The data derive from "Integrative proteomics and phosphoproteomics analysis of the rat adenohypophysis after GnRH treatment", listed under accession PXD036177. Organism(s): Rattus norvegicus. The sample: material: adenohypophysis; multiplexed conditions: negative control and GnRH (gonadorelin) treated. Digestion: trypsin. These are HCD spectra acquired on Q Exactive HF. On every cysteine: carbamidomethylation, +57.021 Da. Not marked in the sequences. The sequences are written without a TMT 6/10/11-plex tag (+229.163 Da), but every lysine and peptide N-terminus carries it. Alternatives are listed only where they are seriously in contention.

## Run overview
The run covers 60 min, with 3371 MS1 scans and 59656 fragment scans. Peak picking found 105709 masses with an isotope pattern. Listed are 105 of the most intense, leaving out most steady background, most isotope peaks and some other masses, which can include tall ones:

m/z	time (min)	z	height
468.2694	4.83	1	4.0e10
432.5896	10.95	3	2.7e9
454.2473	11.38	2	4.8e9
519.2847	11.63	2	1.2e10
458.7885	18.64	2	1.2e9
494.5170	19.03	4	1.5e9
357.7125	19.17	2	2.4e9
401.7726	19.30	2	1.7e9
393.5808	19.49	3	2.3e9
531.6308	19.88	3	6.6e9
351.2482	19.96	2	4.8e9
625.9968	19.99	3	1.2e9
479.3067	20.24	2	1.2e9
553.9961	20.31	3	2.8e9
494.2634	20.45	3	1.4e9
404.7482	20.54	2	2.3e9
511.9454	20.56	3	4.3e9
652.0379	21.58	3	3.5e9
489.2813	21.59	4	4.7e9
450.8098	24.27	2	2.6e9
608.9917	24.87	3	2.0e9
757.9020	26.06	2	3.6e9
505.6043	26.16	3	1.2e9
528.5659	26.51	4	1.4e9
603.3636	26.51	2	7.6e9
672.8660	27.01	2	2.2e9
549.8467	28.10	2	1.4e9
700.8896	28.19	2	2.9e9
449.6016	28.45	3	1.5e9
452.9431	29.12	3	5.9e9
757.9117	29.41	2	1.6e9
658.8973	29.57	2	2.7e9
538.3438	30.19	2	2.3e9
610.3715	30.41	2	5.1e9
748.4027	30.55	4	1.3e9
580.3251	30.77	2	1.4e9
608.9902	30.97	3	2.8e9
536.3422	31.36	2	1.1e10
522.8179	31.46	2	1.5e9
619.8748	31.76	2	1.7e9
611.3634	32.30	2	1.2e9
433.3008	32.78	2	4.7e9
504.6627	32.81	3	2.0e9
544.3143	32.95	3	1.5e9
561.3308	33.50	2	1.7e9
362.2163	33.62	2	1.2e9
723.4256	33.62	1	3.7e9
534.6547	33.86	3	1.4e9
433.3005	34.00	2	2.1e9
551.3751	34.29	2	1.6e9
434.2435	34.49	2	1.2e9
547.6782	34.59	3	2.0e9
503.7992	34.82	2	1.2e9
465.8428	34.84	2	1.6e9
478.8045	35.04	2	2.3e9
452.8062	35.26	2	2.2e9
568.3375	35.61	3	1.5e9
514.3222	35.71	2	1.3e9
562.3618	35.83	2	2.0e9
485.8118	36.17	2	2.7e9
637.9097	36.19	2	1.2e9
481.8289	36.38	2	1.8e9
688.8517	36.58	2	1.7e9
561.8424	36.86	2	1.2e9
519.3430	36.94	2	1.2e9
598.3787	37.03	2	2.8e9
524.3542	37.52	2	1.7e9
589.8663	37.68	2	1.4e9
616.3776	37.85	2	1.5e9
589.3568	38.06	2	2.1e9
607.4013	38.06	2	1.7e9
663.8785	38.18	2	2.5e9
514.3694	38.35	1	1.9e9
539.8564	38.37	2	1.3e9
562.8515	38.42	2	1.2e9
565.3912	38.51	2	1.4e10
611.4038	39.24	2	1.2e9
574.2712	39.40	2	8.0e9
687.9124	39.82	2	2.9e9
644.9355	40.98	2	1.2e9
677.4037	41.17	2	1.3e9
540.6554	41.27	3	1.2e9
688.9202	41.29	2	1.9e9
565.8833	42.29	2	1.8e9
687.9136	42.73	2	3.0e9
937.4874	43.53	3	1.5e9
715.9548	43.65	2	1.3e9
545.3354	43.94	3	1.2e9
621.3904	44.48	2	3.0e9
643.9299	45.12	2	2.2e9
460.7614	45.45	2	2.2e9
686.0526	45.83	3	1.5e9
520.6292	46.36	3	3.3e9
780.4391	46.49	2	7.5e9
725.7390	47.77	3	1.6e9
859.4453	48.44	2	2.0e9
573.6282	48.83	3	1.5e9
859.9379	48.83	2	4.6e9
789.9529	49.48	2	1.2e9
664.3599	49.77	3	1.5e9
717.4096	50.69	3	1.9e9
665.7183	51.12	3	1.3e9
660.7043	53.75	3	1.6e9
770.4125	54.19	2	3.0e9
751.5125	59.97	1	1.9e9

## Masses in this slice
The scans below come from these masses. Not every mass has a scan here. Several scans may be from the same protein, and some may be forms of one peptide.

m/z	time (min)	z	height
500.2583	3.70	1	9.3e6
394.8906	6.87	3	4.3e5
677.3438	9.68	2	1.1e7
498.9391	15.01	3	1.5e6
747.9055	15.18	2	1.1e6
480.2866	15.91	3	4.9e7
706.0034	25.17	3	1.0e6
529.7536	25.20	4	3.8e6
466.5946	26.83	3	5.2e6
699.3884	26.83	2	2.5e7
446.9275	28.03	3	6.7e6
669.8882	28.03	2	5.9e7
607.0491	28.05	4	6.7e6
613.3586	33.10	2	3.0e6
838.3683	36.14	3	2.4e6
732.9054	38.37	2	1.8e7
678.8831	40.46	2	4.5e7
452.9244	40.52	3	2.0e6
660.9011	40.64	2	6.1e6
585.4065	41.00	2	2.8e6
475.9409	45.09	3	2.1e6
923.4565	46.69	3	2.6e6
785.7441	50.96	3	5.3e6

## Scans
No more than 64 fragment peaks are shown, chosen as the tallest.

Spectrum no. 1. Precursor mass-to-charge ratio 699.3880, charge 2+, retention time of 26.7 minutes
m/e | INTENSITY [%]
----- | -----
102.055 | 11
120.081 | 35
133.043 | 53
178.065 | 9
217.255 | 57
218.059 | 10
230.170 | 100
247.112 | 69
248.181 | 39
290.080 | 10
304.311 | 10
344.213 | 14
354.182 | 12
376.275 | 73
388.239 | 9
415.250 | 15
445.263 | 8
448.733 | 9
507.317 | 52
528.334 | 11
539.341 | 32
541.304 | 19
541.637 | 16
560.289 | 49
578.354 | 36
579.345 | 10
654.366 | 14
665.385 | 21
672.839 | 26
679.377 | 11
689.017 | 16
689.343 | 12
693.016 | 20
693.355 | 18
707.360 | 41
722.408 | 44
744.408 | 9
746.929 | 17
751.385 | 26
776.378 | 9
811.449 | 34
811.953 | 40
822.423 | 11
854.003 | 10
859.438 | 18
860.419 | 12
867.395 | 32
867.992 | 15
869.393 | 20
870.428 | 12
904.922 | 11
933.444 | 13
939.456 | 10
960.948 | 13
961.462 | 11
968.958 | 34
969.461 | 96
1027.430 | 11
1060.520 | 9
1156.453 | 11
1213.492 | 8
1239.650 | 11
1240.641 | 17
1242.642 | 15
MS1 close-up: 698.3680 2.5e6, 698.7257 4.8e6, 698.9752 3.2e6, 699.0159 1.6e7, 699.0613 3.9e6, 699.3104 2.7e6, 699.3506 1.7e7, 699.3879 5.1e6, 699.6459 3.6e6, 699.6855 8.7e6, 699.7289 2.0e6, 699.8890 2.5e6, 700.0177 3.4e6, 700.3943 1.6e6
Marked peaks: 376.275 -> y1 +K, 539.341 -> y2 +Y, 654.366 -> y3 +D, 344.213 -> b1 +N, 415.250 -> b2 +A, 528.334 -> b3 +I, 744.408 -> b5 +TD, 859.438 -> b6 +D, 751.385 -> y4-18, 230.170 -> tag ion
Sequence: NAITDDYK (probable)
From: non-specific serine/threonine protein kinase (Mapkapk2, Q80ZF4)
Probable co-eluting peptide: SQDFCCEGCGSAMK, charge 3, m/z 698.98; its peaks: 445.263 -> b2, 507.317 -> y2, 560.289 -> b3, 578.354 -> y3, 665.385 -> y4, 707.360 -> b4, 722.408 -> y5, 939.456 -> y7, 1156.453 -> b7

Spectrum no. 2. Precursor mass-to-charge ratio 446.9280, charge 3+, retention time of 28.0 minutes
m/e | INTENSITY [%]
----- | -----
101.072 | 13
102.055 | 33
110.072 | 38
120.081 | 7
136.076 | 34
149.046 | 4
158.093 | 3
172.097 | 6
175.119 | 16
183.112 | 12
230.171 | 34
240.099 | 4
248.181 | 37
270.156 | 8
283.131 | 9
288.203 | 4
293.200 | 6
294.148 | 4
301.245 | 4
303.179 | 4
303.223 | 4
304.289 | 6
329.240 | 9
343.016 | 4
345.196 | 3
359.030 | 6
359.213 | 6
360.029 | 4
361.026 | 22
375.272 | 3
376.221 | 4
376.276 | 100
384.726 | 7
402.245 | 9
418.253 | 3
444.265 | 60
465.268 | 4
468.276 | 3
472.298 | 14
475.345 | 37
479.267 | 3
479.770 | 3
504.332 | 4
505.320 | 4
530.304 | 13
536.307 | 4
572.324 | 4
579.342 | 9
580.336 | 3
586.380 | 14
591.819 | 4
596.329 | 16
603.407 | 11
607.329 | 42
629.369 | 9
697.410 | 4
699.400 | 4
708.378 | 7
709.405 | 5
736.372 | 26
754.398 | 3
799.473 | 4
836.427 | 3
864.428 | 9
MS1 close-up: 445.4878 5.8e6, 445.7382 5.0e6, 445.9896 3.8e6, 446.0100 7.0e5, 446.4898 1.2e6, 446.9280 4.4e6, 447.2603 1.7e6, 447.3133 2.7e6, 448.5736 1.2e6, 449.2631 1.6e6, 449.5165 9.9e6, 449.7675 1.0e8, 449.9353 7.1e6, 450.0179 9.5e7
Marked peaks: 376.276 -> y1 +K, 475.345 -> y2 +V, 603.407 -> y3 +Q, 329.240 -> b1 +V, 444.265 -> b2 +D, 607.329 -> b3 +Y, 736.372 -> b4 +E, 864.428 -> b5 +Q, 586.380 -> y3-17, 301.245 -> a1, 708.378 -> a4, 101.072 -> Imm-Q, 102.055 -> Imm-E, 136.076 -> Imm-Y, 230.171 -> tag ion
Sequence: VDYEQVK (secure)
From: non-specific serine/threonine protein kinase (Mapkapk2, Q80ZF4)

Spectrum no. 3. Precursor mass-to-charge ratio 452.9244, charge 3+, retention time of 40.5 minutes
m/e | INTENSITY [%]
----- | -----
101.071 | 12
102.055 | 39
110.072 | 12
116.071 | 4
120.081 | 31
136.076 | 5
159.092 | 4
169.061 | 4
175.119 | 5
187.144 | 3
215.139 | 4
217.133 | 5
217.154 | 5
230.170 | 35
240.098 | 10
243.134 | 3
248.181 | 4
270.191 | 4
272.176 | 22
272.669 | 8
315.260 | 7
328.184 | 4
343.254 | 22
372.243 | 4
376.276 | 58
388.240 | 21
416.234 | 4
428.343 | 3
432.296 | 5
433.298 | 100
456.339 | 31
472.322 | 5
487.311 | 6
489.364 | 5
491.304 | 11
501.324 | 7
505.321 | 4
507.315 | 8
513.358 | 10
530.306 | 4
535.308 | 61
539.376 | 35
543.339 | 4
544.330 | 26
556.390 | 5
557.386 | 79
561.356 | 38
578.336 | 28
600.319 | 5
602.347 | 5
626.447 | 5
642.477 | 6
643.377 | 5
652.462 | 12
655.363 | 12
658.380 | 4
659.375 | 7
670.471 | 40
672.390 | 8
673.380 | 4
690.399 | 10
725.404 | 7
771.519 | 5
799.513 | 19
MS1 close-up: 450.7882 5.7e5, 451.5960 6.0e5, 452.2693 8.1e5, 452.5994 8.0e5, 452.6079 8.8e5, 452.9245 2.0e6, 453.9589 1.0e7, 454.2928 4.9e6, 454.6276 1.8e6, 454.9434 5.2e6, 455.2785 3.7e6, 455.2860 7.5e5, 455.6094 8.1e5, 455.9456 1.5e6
Marked peaks: 376.276 -> y1 +K, 491.304 -> y2 +D, 578.336 -> y3 +S, 725.404 -> y4 +F, 388.240 -> b2 +SA, 535.308 -> b3 +F, 507.315 -> a3, 120.081 -> Imm-F, 230.170 -> tag ion
Sequence: SAFPFSDK (secure)
From: Clathrin interactor 1 (Clint1, A0A0G2JW94)

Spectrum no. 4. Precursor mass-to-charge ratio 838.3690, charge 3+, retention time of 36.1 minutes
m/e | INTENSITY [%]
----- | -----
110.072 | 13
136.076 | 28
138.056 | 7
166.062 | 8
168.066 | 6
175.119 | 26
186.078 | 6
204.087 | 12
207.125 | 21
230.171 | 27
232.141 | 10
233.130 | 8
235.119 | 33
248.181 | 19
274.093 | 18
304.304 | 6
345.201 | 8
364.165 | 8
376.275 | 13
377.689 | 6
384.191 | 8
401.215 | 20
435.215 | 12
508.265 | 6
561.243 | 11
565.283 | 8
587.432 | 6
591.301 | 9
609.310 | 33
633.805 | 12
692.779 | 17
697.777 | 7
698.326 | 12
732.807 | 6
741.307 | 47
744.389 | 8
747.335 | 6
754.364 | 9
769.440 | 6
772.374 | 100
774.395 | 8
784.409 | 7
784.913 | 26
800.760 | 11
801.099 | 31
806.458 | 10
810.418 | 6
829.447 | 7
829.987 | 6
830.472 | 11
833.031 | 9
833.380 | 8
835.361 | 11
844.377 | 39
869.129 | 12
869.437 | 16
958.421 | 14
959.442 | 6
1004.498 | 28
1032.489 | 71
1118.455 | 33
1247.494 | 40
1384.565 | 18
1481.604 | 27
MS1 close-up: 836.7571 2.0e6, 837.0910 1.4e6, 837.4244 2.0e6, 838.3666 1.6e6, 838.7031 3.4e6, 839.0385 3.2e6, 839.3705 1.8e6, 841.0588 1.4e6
Marked peaks: 175.119 -> y1 +R, 401.215 -> y3 +PE, 561.243 -> y4 +C, 747.335 -> y5 +W, 844.377 -> y6 +P, 958.421 -> y7 +N, 1118.455 -> y8 +C, 1247.494 -> y9 +E, 1384.565 -> y10 +H, 692.779 -> y10^2, 1481.604 -> y11 +P, 741.307 -> y11^2, 345.201 -> b1 +D, 508.265 -> b2 +Y, 609.310 -> b3 +T, 772.374 -> b4 +Y, 1032.489 -> b6 +PY, 633.805 -> b8^2 +PH, 698.326 -> b9^2 +E, 835.361 -> b11^2 +CN, 384.191 -> y3-17, 591.301 -> b3-18, 754.364 -> b4-18, 1004.498 -> a6, 207.125 -> PH-28 internal, 235.119 -> PH internal, 364.165 -> PHE internal, 110.072 -> Imm-H, 136.076 -> Imm-Y, 230.171 -> tag ion
Sequence: DYTYPYPHECNPWCPER (secure)
From: Cysteine-rich secretory protein LCCL domain containing 2 (Crispld2, A0A0G2JUW3)

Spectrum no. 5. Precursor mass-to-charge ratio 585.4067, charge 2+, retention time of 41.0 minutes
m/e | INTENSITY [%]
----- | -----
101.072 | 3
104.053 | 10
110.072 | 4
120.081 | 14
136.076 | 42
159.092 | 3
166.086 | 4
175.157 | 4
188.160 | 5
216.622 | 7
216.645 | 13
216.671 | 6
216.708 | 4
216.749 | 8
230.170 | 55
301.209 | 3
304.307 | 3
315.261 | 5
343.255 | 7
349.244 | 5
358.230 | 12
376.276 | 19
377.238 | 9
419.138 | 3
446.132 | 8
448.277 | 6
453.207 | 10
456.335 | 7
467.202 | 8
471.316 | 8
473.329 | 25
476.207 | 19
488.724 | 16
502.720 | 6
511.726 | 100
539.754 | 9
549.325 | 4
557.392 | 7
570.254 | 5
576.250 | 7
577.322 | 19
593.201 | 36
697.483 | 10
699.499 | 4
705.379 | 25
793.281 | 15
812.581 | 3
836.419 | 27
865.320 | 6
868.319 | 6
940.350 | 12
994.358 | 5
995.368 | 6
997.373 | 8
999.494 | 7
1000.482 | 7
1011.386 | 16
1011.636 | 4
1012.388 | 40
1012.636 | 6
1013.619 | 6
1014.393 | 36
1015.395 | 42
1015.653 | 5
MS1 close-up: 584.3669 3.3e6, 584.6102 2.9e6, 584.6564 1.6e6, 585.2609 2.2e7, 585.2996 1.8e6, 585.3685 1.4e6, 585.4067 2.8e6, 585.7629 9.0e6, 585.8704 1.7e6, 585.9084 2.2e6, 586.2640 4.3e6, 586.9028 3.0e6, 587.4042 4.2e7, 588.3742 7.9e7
Marked peaks: 376.276 -> y1 +K, 699.499 -> y4 +PII, 812.581 -> y5 +I, 301.209 -> b1 +A, 358.230 -> b2 +G, 471.316 -> b3 +I, 230.170 -> tag ion
Sequence: AGIPIIK (outside chance)
From: Son of sevenless homolog 1 (Drosophila) (Sos1, A6H9Q3), if the peptide is right

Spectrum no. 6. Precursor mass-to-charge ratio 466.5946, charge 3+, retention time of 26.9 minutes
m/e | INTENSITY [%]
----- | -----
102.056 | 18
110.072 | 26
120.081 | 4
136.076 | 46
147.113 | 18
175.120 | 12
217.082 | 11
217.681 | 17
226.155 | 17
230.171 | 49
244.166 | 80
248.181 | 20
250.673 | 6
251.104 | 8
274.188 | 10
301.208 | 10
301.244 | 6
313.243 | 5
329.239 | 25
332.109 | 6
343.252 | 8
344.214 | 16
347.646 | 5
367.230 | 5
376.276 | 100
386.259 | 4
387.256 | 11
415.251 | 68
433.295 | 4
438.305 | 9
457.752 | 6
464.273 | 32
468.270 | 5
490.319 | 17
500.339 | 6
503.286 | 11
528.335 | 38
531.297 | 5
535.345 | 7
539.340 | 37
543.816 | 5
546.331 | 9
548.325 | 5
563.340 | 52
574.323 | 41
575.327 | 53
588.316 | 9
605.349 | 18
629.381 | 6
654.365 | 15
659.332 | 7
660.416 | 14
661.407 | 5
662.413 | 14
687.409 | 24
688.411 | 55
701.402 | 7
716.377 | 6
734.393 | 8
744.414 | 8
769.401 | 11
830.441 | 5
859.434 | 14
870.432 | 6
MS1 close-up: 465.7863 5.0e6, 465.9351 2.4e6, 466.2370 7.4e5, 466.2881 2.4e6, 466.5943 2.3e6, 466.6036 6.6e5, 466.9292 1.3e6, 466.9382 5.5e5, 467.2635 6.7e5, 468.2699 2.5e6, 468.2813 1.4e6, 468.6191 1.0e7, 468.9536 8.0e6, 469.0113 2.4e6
Same neutral mass as scan 1, at another charge and at about the same time. Recurring here: that scan's b1, b2, b3, b5, b6, y1, y2 and y3.
Marked peaks: 376.276 -> y1 +K, 539.340 -> y2 +Y, 654.365 -> y3 +D, 769.401 -> y4 +D, 870.432 -> y5 +T, 344.214 -> b1 +N, 415.251 -> b2 +A, 528.335 -> b3 +I, 629.381 -> b4 +T, 744.414 -> b5 +D, 859.434 -> b6 +D, 387.256 -> a2, 500.339 -> a3, 332.109 -> TDD internal, 136.076 -> Imm-Y, 230.171 -> tag ion
Sequence: NAITDDYK (secure)
From: non-specific serine/threonine protein kinase (Mapkapk2, Q80ZF4)

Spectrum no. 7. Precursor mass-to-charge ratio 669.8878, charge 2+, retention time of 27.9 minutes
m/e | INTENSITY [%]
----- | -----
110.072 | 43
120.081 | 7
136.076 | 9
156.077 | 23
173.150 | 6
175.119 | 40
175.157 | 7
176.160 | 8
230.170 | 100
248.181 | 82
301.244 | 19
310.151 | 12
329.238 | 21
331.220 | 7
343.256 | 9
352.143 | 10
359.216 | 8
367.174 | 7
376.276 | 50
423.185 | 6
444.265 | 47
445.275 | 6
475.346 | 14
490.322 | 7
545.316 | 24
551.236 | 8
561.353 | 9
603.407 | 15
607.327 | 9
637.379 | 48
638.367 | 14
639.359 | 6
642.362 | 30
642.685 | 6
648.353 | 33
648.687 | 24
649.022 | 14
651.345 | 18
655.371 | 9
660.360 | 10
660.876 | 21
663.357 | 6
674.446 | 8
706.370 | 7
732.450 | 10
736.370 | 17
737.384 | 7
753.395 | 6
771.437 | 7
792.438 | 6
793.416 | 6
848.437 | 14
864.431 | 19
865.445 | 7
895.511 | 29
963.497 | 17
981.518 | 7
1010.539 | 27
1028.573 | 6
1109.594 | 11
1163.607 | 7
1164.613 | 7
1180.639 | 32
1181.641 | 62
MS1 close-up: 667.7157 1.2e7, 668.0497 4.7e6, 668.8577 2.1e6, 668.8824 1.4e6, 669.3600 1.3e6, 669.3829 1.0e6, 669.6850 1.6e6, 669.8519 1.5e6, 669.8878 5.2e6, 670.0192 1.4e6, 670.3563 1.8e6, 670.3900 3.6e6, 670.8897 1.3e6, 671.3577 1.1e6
The same neutral mass as scan 2, in a different charge state and at about the same time. The peaks in common include that scan's b1, b2, b3, b4, b5, y1, y2 and y3.
Marked peaks: 376.276 -> y1 +K, 475.346 -> y2 +V, 603.407 -> y3 +Q, 732.450 -> y4 +E, 895.511 -> y5 +Y, 1010.539 -> y6 +D, 329.238 -> b1 +V, 444.265 -> b2 +D, 607.327 -> b3 +Y, 736.370 -> b4 +E, 864.431 -> b5 +Q, 963.497 -> b6 +V, 301.244 -> a1, 660.876 -> parent-18^2, 136.076 -> Imm-Y, 230.170 -> tag ion
Sequence: VDYEQVK (secure)
From: non-specific serine/threonine protein kinase (Mapkapk2, Q80ZF4)

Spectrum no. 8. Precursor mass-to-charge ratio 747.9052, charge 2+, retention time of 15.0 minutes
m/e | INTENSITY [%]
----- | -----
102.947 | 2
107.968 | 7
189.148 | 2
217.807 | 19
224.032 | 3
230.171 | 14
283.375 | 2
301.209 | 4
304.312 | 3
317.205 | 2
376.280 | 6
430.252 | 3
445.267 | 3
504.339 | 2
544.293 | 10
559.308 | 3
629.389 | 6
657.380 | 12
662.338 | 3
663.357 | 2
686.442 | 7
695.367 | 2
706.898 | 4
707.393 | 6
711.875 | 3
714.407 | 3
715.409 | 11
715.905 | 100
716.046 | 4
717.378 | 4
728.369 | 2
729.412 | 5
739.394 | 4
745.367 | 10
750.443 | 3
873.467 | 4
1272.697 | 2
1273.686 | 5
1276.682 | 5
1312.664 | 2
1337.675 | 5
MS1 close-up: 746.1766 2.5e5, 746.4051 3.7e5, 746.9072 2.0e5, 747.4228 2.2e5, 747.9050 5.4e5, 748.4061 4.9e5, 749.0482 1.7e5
Marked peaks: 376.280 -> y1 +K, 504.339 -> y2 +Q, 750.443 -> y4 +M[+15.9949]V, 317.205 -> b1 +S, 445.267 -> b2 +Q, 559.308 -> b3 +N, 745.367 -> b5 +AD, 686.442 -> y4-64, 717.378 -> a5, 715.905 -> parent-64^2, 739.394 -> parent-17^2, 230.171 -> tag ion
Sequence: SQNADM[+15.9949]VQK (probable)
From: Clathrin interactor 1 (Clint1, A0A0G2JW94)

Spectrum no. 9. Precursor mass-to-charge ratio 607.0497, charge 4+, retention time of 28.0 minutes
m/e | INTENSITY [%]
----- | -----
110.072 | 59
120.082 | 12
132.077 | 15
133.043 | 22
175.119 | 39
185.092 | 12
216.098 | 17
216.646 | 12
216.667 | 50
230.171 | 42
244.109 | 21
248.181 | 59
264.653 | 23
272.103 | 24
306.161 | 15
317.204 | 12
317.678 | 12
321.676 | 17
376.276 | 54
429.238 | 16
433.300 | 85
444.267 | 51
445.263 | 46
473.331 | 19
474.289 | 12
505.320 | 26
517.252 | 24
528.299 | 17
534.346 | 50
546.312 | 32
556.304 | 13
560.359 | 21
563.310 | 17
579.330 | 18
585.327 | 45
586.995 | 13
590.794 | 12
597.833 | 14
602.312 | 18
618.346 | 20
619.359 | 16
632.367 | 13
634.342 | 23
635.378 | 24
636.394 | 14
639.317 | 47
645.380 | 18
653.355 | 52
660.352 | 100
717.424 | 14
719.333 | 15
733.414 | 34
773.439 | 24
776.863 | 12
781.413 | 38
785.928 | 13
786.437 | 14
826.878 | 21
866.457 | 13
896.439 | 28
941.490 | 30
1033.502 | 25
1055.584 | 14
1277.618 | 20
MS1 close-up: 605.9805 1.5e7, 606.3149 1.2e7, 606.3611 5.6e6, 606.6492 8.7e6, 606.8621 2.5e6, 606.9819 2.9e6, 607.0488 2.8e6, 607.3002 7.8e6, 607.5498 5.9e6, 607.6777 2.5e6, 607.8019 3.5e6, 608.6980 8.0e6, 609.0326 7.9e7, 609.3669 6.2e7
Marked peaks: 175.119 -> y1 +R, 306.161 -> y2 +M, 556.304 -> y4 +HL, 653.355 -> y5 +P, 781.413 -> y6 +Q, 896.439 -> y7 +D, 1033.502 -> y8 +H, 517.252 -> y8^2, 590.794 -> y9^2 +F, 1277.618 -> y10 +P, 639.317 -> y10^2, 719.333 -> y11^2 +C, 826.878 -> y13^2 +TN, 317.204 -> b1 +S, 445.263 -> b2 +Q, 546.312 -> b3 +T, 660.352 -> b4 +N, 773.439 -> b5 +L, 528.299 -> b3-18, 110.072 -> Imm-H, 120.082 -> Imm-F, 133.043 -> Imm-C(cam), 230.171 -> tag ion
Sequence: SQTNLTNCPFHDQPHLMR (secure)
From: Cystatin-C (Cst3, P14841)
Probable co-eluting peptide: SM[+15.9949]VAVMDSDTTGK, charge 3, m/z 605.98; its peaks: 376.276 -> y1, 433.300 -> y2, 534.346 -> y3, 563.310 -> b3, 634.342 -> b4, 733.414 -> b5

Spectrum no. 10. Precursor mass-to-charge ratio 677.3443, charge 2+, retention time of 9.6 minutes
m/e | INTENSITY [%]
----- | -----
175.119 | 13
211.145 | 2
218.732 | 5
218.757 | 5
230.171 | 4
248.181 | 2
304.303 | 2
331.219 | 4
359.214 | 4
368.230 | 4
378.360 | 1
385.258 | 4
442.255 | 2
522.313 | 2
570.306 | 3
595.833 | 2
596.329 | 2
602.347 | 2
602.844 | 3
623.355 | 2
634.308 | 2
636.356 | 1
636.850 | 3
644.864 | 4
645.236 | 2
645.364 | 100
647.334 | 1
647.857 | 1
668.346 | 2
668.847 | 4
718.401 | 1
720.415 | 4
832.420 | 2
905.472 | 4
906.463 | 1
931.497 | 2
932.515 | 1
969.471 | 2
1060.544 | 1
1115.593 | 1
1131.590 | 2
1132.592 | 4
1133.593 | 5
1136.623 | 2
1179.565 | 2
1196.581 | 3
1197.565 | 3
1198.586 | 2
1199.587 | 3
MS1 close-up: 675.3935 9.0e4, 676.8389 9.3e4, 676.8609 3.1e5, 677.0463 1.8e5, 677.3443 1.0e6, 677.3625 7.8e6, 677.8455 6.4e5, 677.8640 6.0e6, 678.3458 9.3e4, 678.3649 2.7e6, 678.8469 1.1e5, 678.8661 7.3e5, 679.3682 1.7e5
Marked peaks: none
Sequence: unidentified

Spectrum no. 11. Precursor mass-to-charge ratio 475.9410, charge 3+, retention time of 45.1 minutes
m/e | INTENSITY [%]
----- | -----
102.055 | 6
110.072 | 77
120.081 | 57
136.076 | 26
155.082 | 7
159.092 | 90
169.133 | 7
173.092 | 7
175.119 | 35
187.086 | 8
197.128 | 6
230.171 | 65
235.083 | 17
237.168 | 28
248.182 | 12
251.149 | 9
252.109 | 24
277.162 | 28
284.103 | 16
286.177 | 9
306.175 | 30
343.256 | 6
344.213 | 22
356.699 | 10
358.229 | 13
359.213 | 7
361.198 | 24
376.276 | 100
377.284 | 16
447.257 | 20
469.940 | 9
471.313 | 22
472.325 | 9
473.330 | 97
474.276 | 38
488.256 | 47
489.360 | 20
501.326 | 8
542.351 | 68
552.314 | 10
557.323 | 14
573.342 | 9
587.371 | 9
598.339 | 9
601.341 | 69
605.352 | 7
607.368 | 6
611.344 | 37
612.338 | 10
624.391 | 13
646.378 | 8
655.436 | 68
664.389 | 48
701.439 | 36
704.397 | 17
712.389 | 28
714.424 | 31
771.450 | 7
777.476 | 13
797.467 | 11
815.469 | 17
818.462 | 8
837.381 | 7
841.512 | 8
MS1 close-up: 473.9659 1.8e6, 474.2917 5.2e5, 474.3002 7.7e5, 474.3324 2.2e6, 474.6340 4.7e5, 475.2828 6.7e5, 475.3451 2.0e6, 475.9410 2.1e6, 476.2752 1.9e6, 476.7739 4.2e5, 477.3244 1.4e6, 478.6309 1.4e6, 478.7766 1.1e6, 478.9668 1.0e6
Marked peaks: 175.119 -> y1 +R, 361.198 -> y2 +W, 611.344 -> y4 +HL, 306.175 -> y4^2, 712.389 -> y5 +T, 356.699 -> y5^2, 359.213 -> b1 +E, 488.256 -> b2 +E, 601.341 -> b3 +L, 714.424 -> b4 +L, 815.469 -> b5 +T, 797.467 -> b5-18, 573.342 -> a3, 469.940 -> parent-18^3, 102.055 -> Imm-E, 110.072 -> Imm-H, 159.092 -> Imm-W, 230.171 -> tag ion
Sequence: EELLTHLWR (secure)
From: Beta-Ala-His dipeptidase (Cndp1, Q66HG3)
Probable co-eluting peptide: QLALWNPK, charge 3, m/z 476.63; its peaks: 376.276 -> y1, 471.313 -> b2, 473.330 -> y2, 542.351 -> b3, 587.371 -> y3, 655.436 -> b4, 841.512 -> b5

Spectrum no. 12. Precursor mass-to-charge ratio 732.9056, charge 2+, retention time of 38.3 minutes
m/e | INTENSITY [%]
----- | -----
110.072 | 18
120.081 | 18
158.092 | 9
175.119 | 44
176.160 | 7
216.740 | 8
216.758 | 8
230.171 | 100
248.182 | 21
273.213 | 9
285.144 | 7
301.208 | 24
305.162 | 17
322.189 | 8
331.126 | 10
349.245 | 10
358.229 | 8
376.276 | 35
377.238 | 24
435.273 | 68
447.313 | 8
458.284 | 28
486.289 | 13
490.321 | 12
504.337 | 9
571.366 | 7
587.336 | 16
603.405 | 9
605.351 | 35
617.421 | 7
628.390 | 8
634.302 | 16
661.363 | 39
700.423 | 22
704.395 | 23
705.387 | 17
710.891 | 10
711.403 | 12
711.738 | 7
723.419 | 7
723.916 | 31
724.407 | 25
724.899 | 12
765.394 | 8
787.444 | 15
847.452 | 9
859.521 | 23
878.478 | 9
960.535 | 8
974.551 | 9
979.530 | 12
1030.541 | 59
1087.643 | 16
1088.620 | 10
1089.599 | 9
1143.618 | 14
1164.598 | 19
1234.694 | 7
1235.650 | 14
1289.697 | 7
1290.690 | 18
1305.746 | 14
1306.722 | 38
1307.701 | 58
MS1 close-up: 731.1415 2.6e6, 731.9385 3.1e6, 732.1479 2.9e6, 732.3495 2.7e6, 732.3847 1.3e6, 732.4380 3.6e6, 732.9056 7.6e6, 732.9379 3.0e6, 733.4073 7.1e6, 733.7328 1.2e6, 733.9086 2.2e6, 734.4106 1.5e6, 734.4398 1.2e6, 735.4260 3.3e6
Marked peaks: 175.119 -> y1 +R, 322.189 -> y2 +F, 435.273 -> y3 +L, 765.394 -> y6 +SQD, 878.478 -> y7 +L, 979.530 -> y8 +T, 1164.598 -> y10 +GQ, 301.208 -> b1 +A, 358.229 -> b2 +G, 486.289 -> b3 +Q, 587.336 -> b4 +T, 700.423 -> b5 +L, 787.444 -> b6 +S, 1030.541 -> b8 +QD, 1143.618 -> b9 +L, 1290.690 -> b10 +F, 158.092 -> y1-17, 305.162 -> y2-17, 273.213 -> a1, 331.126 -> SQD internal, 120.081 -> Imm-F, 230.171 -> tag ion
Sequence: AGQTLSQDLFR (secure)
From: 3-hydroxyisobutyryl-CoA hydrolase, mitochondrial (Hibch, Q5XIE6)

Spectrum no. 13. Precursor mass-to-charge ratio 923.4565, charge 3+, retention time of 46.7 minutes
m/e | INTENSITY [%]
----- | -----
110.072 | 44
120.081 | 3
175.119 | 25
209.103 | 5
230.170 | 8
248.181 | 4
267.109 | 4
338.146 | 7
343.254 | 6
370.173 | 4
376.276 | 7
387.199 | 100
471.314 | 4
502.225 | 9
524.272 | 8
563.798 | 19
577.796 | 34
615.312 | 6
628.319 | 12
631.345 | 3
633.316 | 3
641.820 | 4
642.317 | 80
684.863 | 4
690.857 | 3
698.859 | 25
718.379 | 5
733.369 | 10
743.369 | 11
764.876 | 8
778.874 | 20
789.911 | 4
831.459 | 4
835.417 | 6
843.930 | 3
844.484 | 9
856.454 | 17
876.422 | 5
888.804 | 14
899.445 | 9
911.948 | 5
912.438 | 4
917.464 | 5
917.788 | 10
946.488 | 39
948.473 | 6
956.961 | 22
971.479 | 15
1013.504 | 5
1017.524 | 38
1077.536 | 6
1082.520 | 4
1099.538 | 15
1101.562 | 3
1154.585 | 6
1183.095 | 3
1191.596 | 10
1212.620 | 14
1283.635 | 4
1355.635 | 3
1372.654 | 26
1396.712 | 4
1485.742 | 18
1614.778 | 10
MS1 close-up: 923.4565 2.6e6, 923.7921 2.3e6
Marked peaks: 175.119 -> y1 +R, 387.199 -> y3 +PD, 502.225 -> y4 +D, 615.312 -> y5 +L, 743.369 -> y6 +Q, 856.454 -> y7 +I, 971.479 -> y8 +D, 1099.538 -> y9 +Q, 1212.620 -> y10 +L, 1372.654 -> y11 +C, 1485.742 -> y12 +I, 1614.778 -> y13 +E, 876.422 -> y14^2 +H, 911.948 -> y15^2 +A, 343.254 -> b1 +L, 471.314 -> b2 +Q, 631.345 -> b3 +C, 718.379 -> b4 +S, 831.459 -> b5 +L, 946.488 -> b6 +D, 1017.524 -> b7 +A, 1154.585 -> b8 +H, 577.796 -> b8^2, 1283.635 -> b9 +E, 642.317 -> b9^2, 1396.712 -> b10 +I, 698.859 -> b10^2, 778.874 -> b11^2 +C, 835.417 -> b12^2 +L, 899.445 -> b13^2 +Q, 956.961 -> b14^2 +D, 1013.504 -> b15^2 +I, 1077.536 -> b16^2 +Q, 1191.596 -> b18^2 +LD, 370.173 -> y3-17, 1082.520 -> y9-17, 1355.635 -> y11-17, 633.316 -> b9-18^2, 917.788 -> parent-17^3, 209.103 -> AH internal, 267.109 -> HE internal, 338.146 -> AHE internal, 110.072 -> Imm-H, 230.170 -> tag ion
Sequence: LQCSLDAHEICLQDIQLDPDR (secure)
From: GA binding protein transcription factor subunit alpha (Gabpa, D4ACQ9)

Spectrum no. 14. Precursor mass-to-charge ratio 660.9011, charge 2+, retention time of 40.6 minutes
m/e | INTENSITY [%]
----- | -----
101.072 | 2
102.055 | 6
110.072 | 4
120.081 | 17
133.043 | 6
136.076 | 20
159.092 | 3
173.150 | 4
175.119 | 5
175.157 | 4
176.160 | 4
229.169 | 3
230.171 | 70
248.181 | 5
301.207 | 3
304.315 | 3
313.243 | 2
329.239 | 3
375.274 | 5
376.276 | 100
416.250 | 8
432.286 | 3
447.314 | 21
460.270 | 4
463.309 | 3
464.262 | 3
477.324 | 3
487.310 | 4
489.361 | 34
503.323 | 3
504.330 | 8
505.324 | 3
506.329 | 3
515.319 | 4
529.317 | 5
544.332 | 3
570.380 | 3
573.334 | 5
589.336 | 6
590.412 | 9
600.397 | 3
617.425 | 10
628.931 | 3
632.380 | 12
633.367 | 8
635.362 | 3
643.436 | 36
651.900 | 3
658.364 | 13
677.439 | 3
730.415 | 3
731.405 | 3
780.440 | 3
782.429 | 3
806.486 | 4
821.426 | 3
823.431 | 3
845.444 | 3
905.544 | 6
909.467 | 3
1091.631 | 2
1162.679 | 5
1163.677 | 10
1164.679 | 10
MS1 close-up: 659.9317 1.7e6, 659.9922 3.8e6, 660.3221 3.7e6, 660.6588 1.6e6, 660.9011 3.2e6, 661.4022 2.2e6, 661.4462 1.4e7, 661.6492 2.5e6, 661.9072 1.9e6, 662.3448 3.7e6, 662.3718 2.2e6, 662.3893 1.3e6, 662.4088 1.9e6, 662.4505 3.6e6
Marked peaks: 376.276 -> y1 +K, 477.324 -> y2 +T, 590.412 -> y3 +I, 677.439 -> y4 +S, 806.486 -> y5 +E, 905.544 -> y6 +V, 416.250 -> b1 +W, 515.319 -> b2 +V, 651.900 -> parent-18^2, 102.055 -> Imm-E, 159.092 -> Imm-W, 230.171 -> tag ion
Sequence: WVESITK (secure)
From: Son of sevenless homolog 1 (Drosophila) (Sos1, A6H9Q3)

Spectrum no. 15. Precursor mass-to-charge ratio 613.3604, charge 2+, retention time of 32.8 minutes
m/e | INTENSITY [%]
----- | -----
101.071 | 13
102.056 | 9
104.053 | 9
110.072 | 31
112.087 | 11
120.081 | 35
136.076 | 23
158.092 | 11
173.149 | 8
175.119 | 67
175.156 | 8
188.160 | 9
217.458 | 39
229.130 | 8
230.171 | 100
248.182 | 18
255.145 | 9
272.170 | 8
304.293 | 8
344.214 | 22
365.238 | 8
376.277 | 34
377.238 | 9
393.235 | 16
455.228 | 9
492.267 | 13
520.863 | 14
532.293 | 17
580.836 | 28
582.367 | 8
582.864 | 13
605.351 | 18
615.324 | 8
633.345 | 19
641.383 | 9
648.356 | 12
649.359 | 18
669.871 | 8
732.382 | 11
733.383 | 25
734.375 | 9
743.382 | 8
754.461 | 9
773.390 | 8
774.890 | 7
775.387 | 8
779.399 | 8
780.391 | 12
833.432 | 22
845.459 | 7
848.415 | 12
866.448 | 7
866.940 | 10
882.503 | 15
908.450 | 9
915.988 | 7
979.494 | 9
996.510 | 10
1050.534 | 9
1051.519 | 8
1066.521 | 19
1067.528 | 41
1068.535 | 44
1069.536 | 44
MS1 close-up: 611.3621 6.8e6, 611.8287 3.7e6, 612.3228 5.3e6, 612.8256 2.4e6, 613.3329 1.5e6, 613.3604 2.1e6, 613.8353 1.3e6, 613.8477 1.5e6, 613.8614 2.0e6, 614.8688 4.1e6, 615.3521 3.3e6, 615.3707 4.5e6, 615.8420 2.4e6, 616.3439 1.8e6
Marked peaks: 175.119 -> y1 +R, 393.235 -> y7^2, 882.503 -> y8 +P, 344.214 -> b1 +N, 641.383 -> b4 +PLS, 754.461 -> b5 +L, 158.092 -> y1-17, 455.228 -> y4-17, 102.056 -> Imm-E, 112.087 -> Imm-R-17, 230.171 -> tag ion
Sequence: NPLSLPAER (probable)
From: Son of sevenless homolog 1 (Drosophila) (Sos1, A6H9Q3)

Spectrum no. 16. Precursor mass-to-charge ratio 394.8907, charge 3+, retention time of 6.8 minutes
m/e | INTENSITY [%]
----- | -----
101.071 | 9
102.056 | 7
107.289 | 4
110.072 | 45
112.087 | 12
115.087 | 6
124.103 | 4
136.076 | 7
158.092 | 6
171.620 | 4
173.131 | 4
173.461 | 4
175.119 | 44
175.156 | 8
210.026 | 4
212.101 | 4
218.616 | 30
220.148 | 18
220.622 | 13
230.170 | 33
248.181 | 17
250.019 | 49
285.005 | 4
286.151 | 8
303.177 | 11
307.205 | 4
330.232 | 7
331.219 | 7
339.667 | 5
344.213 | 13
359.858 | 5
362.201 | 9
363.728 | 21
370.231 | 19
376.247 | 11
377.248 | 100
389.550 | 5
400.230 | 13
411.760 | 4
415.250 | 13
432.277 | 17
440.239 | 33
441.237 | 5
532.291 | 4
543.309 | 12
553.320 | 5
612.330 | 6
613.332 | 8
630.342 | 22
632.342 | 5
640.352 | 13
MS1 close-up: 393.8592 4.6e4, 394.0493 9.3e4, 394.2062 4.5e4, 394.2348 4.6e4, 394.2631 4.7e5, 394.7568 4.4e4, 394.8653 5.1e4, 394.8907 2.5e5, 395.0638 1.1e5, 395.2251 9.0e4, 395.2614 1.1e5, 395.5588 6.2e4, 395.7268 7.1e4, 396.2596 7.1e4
Marked peaks: 175.119 -> y1 +R, 303.177 -> y2 +Q, 440.239 -> y3 +H, 220.622 -> y3^2, 553.320 -> y4 +I, 640.352 -> y5 +S, 344.213 -> b1 +N, 415.250 -> b2 +A, 543.309 -> b3 +Q, 630.342 -> b4 +S, 158.092 -> y1-17, 286.151 -> y2-17, 612.330 -> b4-18, 101.071 -> Imm-Q, 110.072 -> Imm-H, 112.087 -> Imm-R-17, 230.170 -> tag ion
Sequence: NAQSIHQR (secure)
From: Neutrophil cytosolic factor 1 (Ncf1, F1M707)

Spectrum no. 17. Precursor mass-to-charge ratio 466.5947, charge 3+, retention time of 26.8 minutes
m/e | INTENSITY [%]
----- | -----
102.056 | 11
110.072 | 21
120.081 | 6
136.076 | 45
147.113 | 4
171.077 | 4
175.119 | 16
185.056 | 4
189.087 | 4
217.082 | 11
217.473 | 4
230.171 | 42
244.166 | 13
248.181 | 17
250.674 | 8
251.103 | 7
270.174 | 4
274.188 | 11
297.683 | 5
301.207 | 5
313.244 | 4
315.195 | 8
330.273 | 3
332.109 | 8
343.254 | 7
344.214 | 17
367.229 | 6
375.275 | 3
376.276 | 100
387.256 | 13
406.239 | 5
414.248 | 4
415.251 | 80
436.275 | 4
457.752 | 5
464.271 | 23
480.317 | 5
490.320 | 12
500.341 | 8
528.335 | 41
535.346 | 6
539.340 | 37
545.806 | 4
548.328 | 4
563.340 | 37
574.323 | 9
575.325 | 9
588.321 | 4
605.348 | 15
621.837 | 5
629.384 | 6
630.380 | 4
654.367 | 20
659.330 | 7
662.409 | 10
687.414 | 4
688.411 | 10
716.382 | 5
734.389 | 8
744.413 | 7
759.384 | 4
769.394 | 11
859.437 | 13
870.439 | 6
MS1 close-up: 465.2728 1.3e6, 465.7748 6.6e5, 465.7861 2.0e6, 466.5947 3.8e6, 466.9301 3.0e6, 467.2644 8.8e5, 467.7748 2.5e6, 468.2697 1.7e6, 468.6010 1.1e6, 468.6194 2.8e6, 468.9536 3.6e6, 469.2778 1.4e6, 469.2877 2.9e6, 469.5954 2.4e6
Same precursor as scan 6 and at about the same time. Recurring here: that scan's b4, b5, b6, y1, y2, y3, y4 and y5.
Marked peaks: 376.276 -> y1 +K, 539.340 -> y2 +Y, 270.174 -> y2^2, 654.367 -> y3 +D, 769.394 -> y4 +D, 870.439 -> y5 +T, 344.214 -> b1 +N, 415.251 -> b2 +A, 528.335 -> b3 +I, 629.384 -> b4 +T, 744.413 -> b5 +D, 859.437 -> b6 +D, 387.256 -> a2, 500.341 -> a3, 189.087 -> TD-28 internal, 217.082 -> TD internal, 332.109 -> TDD internal, 136.076 -> Imm-Y, 230.171 -> tag ion
Sequence: NAITDDYK (secure)
From: non-specific serine/threonine protein kinase (Mapkapk2, Q80ZF4)
Probable co-eluting peptide: AYVVEDNK, charge 3, m/z 465.93; its peaks: 464.271 -> b2, 490.320 -> y2, 563.340 -> b3, 605.348 -> y3, 662.409 -> b4, 734.389 -> y4

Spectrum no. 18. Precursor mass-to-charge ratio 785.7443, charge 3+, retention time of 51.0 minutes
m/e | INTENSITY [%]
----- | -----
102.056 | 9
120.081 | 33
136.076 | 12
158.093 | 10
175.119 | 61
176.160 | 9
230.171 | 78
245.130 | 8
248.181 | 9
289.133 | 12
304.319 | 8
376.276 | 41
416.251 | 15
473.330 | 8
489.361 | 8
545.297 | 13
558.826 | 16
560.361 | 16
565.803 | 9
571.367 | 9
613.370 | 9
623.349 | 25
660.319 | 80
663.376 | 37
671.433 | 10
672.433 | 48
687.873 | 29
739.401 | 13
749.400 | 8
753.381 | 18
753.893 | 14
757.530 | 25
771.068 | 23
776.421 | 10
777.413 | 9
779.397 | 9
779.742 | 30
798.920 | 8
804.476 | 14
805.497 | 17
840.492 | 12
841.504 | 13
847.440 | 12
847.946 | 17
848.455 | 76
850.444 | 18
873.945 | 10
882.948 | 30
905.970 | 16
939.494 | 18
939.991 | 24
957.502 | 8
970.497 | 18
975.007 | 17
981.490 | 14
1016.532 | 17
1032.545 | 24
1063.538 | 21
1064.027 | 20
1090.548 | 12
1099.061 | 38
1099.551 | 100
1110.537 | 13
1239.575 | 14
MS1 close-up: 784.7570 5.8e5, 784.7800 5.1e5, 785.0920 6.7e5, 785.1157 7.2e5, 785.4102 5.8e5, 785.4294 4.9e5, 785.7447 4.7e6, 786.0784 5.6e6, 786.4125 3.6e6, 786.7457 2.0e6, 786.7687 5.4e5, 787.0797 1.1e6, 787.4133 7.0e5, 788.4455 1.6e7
Marked peaks: 175.119 -> y1 +R, 749.400 -> y7, 850.444 -> y8 +T, 981.490 -> y9 +M, 1110.537 -> y10 +E, 1239.575 -> y11 +E, 798.920 -> y12^2 +K, 848.455 -> y13^2 +V, 905.970 -> y14^2 +D, 970.497 -> y15^2 +E, 416.251 -> b1 +W, 545.297 -> b2 +E, 660.319 -> b3 +D, 558.826 -> b5^2 +VK, 623.349 -> b6^2 +E, 687.873 -> b7^2 +E, 753.381 -> b8^2 +M, 847.440 -> b10^2 +TS, 882.948 -> b11^2 +A, 939.494 -> b12^2 +L, 975.007 -> b13^2 +A, 158.093 -> y1-17, 289.133 -> y2-17, 873.945 -> b11-18^2, 1016.532 -> b14-18^2, 779.742 -> parent-18^3, 102.056 -> Imm-E, 230.171 -> tag ion, 847.946 -> b10^2 M+1, 939.991 -> b12^2 M+1
Sequence: WEDVKEEMTSALATMR (secure)
From: non-specific serine/threonine protein kinase (Mapkapk2, Q80ZF4)

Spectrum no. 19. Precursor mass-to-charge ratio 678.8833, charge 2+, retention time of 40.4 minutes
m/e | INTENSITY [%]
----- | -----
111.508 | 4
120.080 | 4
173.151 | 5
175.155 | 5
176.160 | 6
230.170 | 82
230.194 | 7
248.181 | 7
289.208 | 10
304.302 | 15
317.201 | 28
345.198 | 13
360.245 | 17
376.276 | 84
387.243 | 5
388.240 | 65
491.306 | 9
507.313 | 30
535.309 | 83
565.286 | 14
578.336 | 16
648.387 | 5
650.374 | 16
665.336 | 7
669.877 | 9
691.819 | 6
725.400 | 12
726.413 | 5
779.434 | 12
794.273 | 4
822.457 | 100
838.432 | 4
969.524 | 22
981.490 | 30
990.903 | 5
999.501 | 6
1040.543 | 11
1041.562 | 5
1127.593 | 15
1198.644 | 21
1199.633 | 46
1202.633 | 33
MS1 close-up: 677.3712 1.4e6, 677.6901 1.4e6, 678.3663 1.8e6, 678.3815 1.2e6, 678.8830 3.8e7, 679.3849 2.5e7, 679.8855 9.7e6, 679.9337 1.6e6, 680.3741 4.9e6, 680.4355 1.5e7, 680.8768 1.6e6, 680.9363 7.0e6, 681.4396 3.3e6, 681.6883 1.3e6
The same neutral mass as scan 3, in a different charge state and at about the same time. Shared peaks include that scan's b2, b3, y1, y2, y3 and y4.
Marked peaks: 376.276 -> y1 +K, 491.306 -> y2 +D, 578.336 -> y3 +S, 725.400 -> y4 +F, 822.457 -> y5 +P, 969.524 -> y6 +F, 317.201 -> b1 +S, 388.240 -> b2 +A, 535.309 -> b3 +F, 779.434 -> b5 +PF, 981.490 -> b7 +SD, 289.208 -> a1, 360.245 -> a2, 507.313 -> a3, 669.877 -> parent-18^2, 120.080 -> Imm-F, 230.170 -> tag ion
Sequence: SAFPFSDK (secure)
From: Clathrin interactor 1 (Clint1, A0A0G2JW94)

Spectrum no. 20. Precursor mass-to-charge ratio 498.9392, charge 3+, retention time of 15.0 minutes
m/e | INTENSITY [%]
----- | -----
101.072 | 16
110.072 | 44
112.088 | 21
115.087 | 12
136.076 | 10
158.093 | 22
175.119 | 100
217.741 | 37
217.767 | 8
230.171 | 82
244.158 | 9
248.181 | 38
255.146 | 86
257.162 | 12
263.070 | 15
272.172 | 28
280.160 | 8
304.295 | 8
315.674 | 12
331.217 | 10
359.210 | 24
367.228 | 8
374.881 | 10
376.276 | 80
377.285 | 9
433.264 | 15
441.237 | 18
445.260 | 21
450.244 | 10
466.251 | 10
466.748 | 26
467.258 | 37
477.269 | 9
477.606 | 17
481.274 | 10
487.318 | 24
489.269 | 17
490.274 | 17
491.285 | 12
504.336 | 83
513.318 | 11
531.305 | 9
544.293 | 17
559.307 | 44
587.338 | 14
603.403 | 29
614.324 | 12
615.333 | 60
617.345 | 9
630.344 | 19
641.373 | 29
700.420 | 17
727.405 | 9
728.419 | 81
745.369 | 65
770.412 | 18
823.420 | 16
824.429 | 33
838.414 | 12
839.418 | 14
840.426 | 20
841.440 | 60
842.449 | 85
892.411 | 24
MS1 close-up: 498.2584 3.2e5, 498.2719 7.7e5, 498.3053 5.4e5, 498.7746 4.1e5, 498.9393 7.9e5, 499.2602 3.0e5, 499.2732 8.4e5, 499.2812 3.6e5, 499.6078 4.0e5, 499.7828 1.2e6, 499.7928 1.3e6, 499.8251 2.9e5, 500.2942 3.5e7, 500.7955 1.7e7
The same neutral mass as scan 8, at another charge and at about the same time. Recurring here: scan 8's b2, b3, b5, y1 and y2.
Marked peaks: 376.276 -> y1 +K, 504.336 -> y2 +Q, 603.403 -> y3 +V, 445.260 -> b2 +SQ, 559.307 -> b3 +N, 630.344 -> b4 +A, 745.369 -> b5 +D, 892.411 -> b6 +M[+15.9949], 244.158 -> y2-17^2, 531.305 -> a3, 477.606 -> parent-64^3, 101.072 -> Imm-Q, 230.171 -> tag ion
Sequence: SQNADM[+15.9949]VQK (secure)
From: Clathrin interactor 1 (Clint1, A0A0G2JW94)

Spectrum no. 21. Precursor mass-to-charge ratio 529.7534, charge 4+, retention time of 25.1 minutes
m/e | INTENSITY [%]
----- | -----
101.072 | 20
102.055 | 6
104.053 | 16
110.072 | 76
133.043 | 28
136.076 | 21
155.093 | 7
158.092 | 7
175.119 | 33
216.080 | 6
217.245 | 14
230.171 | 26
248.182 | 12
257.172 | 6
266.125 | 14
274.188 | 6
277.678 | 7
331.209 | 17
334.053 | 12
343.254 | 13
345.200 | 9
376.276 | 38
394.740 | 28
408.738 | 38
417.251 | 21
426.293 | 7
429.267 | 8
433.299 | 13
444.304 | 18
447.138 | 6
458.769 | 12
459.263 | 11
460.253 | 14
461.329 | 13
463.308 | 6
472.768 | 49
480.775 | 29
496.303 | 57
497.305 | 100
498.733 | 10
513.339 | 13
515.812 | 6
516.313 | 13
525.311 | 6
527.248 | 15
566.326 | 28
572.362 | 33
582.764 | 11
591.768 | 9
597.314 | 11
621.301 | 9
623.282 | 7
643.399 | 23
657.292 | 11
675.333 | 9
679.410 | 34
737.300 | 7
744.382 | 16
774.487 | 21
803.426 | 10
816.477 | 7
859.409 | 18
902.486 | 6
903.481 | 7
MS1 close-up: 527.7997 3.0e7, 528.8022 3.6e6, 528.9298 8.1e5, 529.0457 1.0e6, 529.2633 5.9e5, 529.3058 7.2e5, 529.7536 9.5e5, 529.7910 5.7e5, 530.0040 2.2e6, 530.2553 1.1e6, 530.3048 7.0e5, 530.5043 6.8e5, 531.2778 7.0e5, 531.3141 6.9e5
Marked peaks: 175.119 -> y1 +R, 274.188 -> y2 +V, 331.209 -> y3 +G, 460.253 -> y4 +E, 597.314 -> y5 +H, 744.382 -> y6 +F, 859.409 -> y7 +D, 498.733 -> y8^2 +H, 527.248 -> y9^2 +G, 591.768 -> y10^2 +E, 657.292 -> y11^2 +M, 737.300 -> y12^2 +C, 343.254 -> b1 +L, 444.304 -> b2 +T, 572.362 -> b3 +Q, 643.399 -> b4 +A, 803.426 -> b5 +C, 158.092 -> y1-17, 582.764 -> y10-18^2, 426.293 -> b2-18, 101.072 -> Imm-Q, 102.055 -> Imm-E, 104.053 -> Imm-M, 110.072 -> Imm-H, 133.043 -> Imm-C(cam), 230.171 -> tag ion
Sequence: LTQACMEGHDFHEGVR (secure)
From: 3-hydroxyisobutyryl-CoA hydrolase, mitochondrial (Hibch, Q5XIE6)

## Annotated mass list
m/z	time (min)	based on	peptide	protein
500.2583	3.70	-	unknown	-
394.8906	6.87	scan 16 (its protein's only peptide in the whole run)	NAQSIHQR	Ncf1 (rests on one peptide)
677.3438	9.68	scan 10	unknown	-
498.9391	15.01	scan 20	SQNADM[+15.9949]VQK	Clint1
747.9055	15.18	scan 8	SQNADM[+15.9949]VQK	Clint1
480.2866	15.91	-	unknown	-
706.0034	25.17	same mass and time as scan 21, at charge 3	LTQACMEGHDFHEGVR	Hibch
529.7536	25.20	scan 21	LTQACMEGHDFHEGVR	Hibch
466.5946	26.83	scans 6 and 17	NAITDDYK	Mapkapk2
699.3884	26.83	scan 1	NAITDDYK	Mapkapk2
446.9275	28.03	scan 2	VDYEQVK	Mapkapk2
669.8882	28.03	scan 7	VDYEQVK	Mapkapk2
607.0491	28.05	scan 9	SQTNLTNCPFHDQPHLMR	Cst3
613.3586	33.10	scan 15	NPLSLPAER	Sos1
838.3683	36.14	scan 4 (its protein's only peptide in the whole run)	DYTYPYPHECNPWCPER	Crispld2 (rests on one peptide)
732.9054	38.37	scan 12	AGQTLSQDLFR	Hibch
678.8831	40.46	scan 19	SAFPFSDK	Clint1
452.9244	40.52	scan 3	SAFPFSDK	Clint1
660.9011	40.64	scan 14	WVESITK	Sos1
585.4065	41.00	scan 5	AGIPIIK (only a guess)	Sos1, if the peptide is right
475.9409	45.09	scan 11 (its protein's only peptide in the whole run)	EELLTHLWR	Cndp1 (rests on one peptide)
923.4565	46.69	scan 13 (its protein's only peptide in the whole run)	LQCSLDAHEICLQDIQLDPDR	Gabpa (rests on one peptide)
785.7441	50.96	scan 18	WEDVKEEMTSALATMR	Mapkapk2

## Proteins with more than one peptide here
- Scans 1, 2, 6, 7, 17 and 18: 3 peptides of non-specific serine/threonine protein kinase (Mapkapk2, Q80ZF4). These scans cover residues 43-50 and 335-357 of its 386 residues.
- Scans 3, 8, 19 and 20: 2 peptides of Clathrin interactor 1 (Clint1, A0A0G2JW94). These scans cover residues 193-200 and 457-465 of its 623 residues.
- Scans 12 and 21: 2 peptides of 3-hydroxyisobutyryl-CoA hydrolase, mitochondrial (Hibch, Q5XIE6). These scans cover residues 108-118 and 331-346 of its 385 residues.
- Scans 14 and 15: 2 peptides of Son of sevenless homolog 1 (Drosophila) (Sos1, A6H9Q3). These scans cover residues 101-109 and 729-735 of its 1319 residues. Scan 5 may belong here too.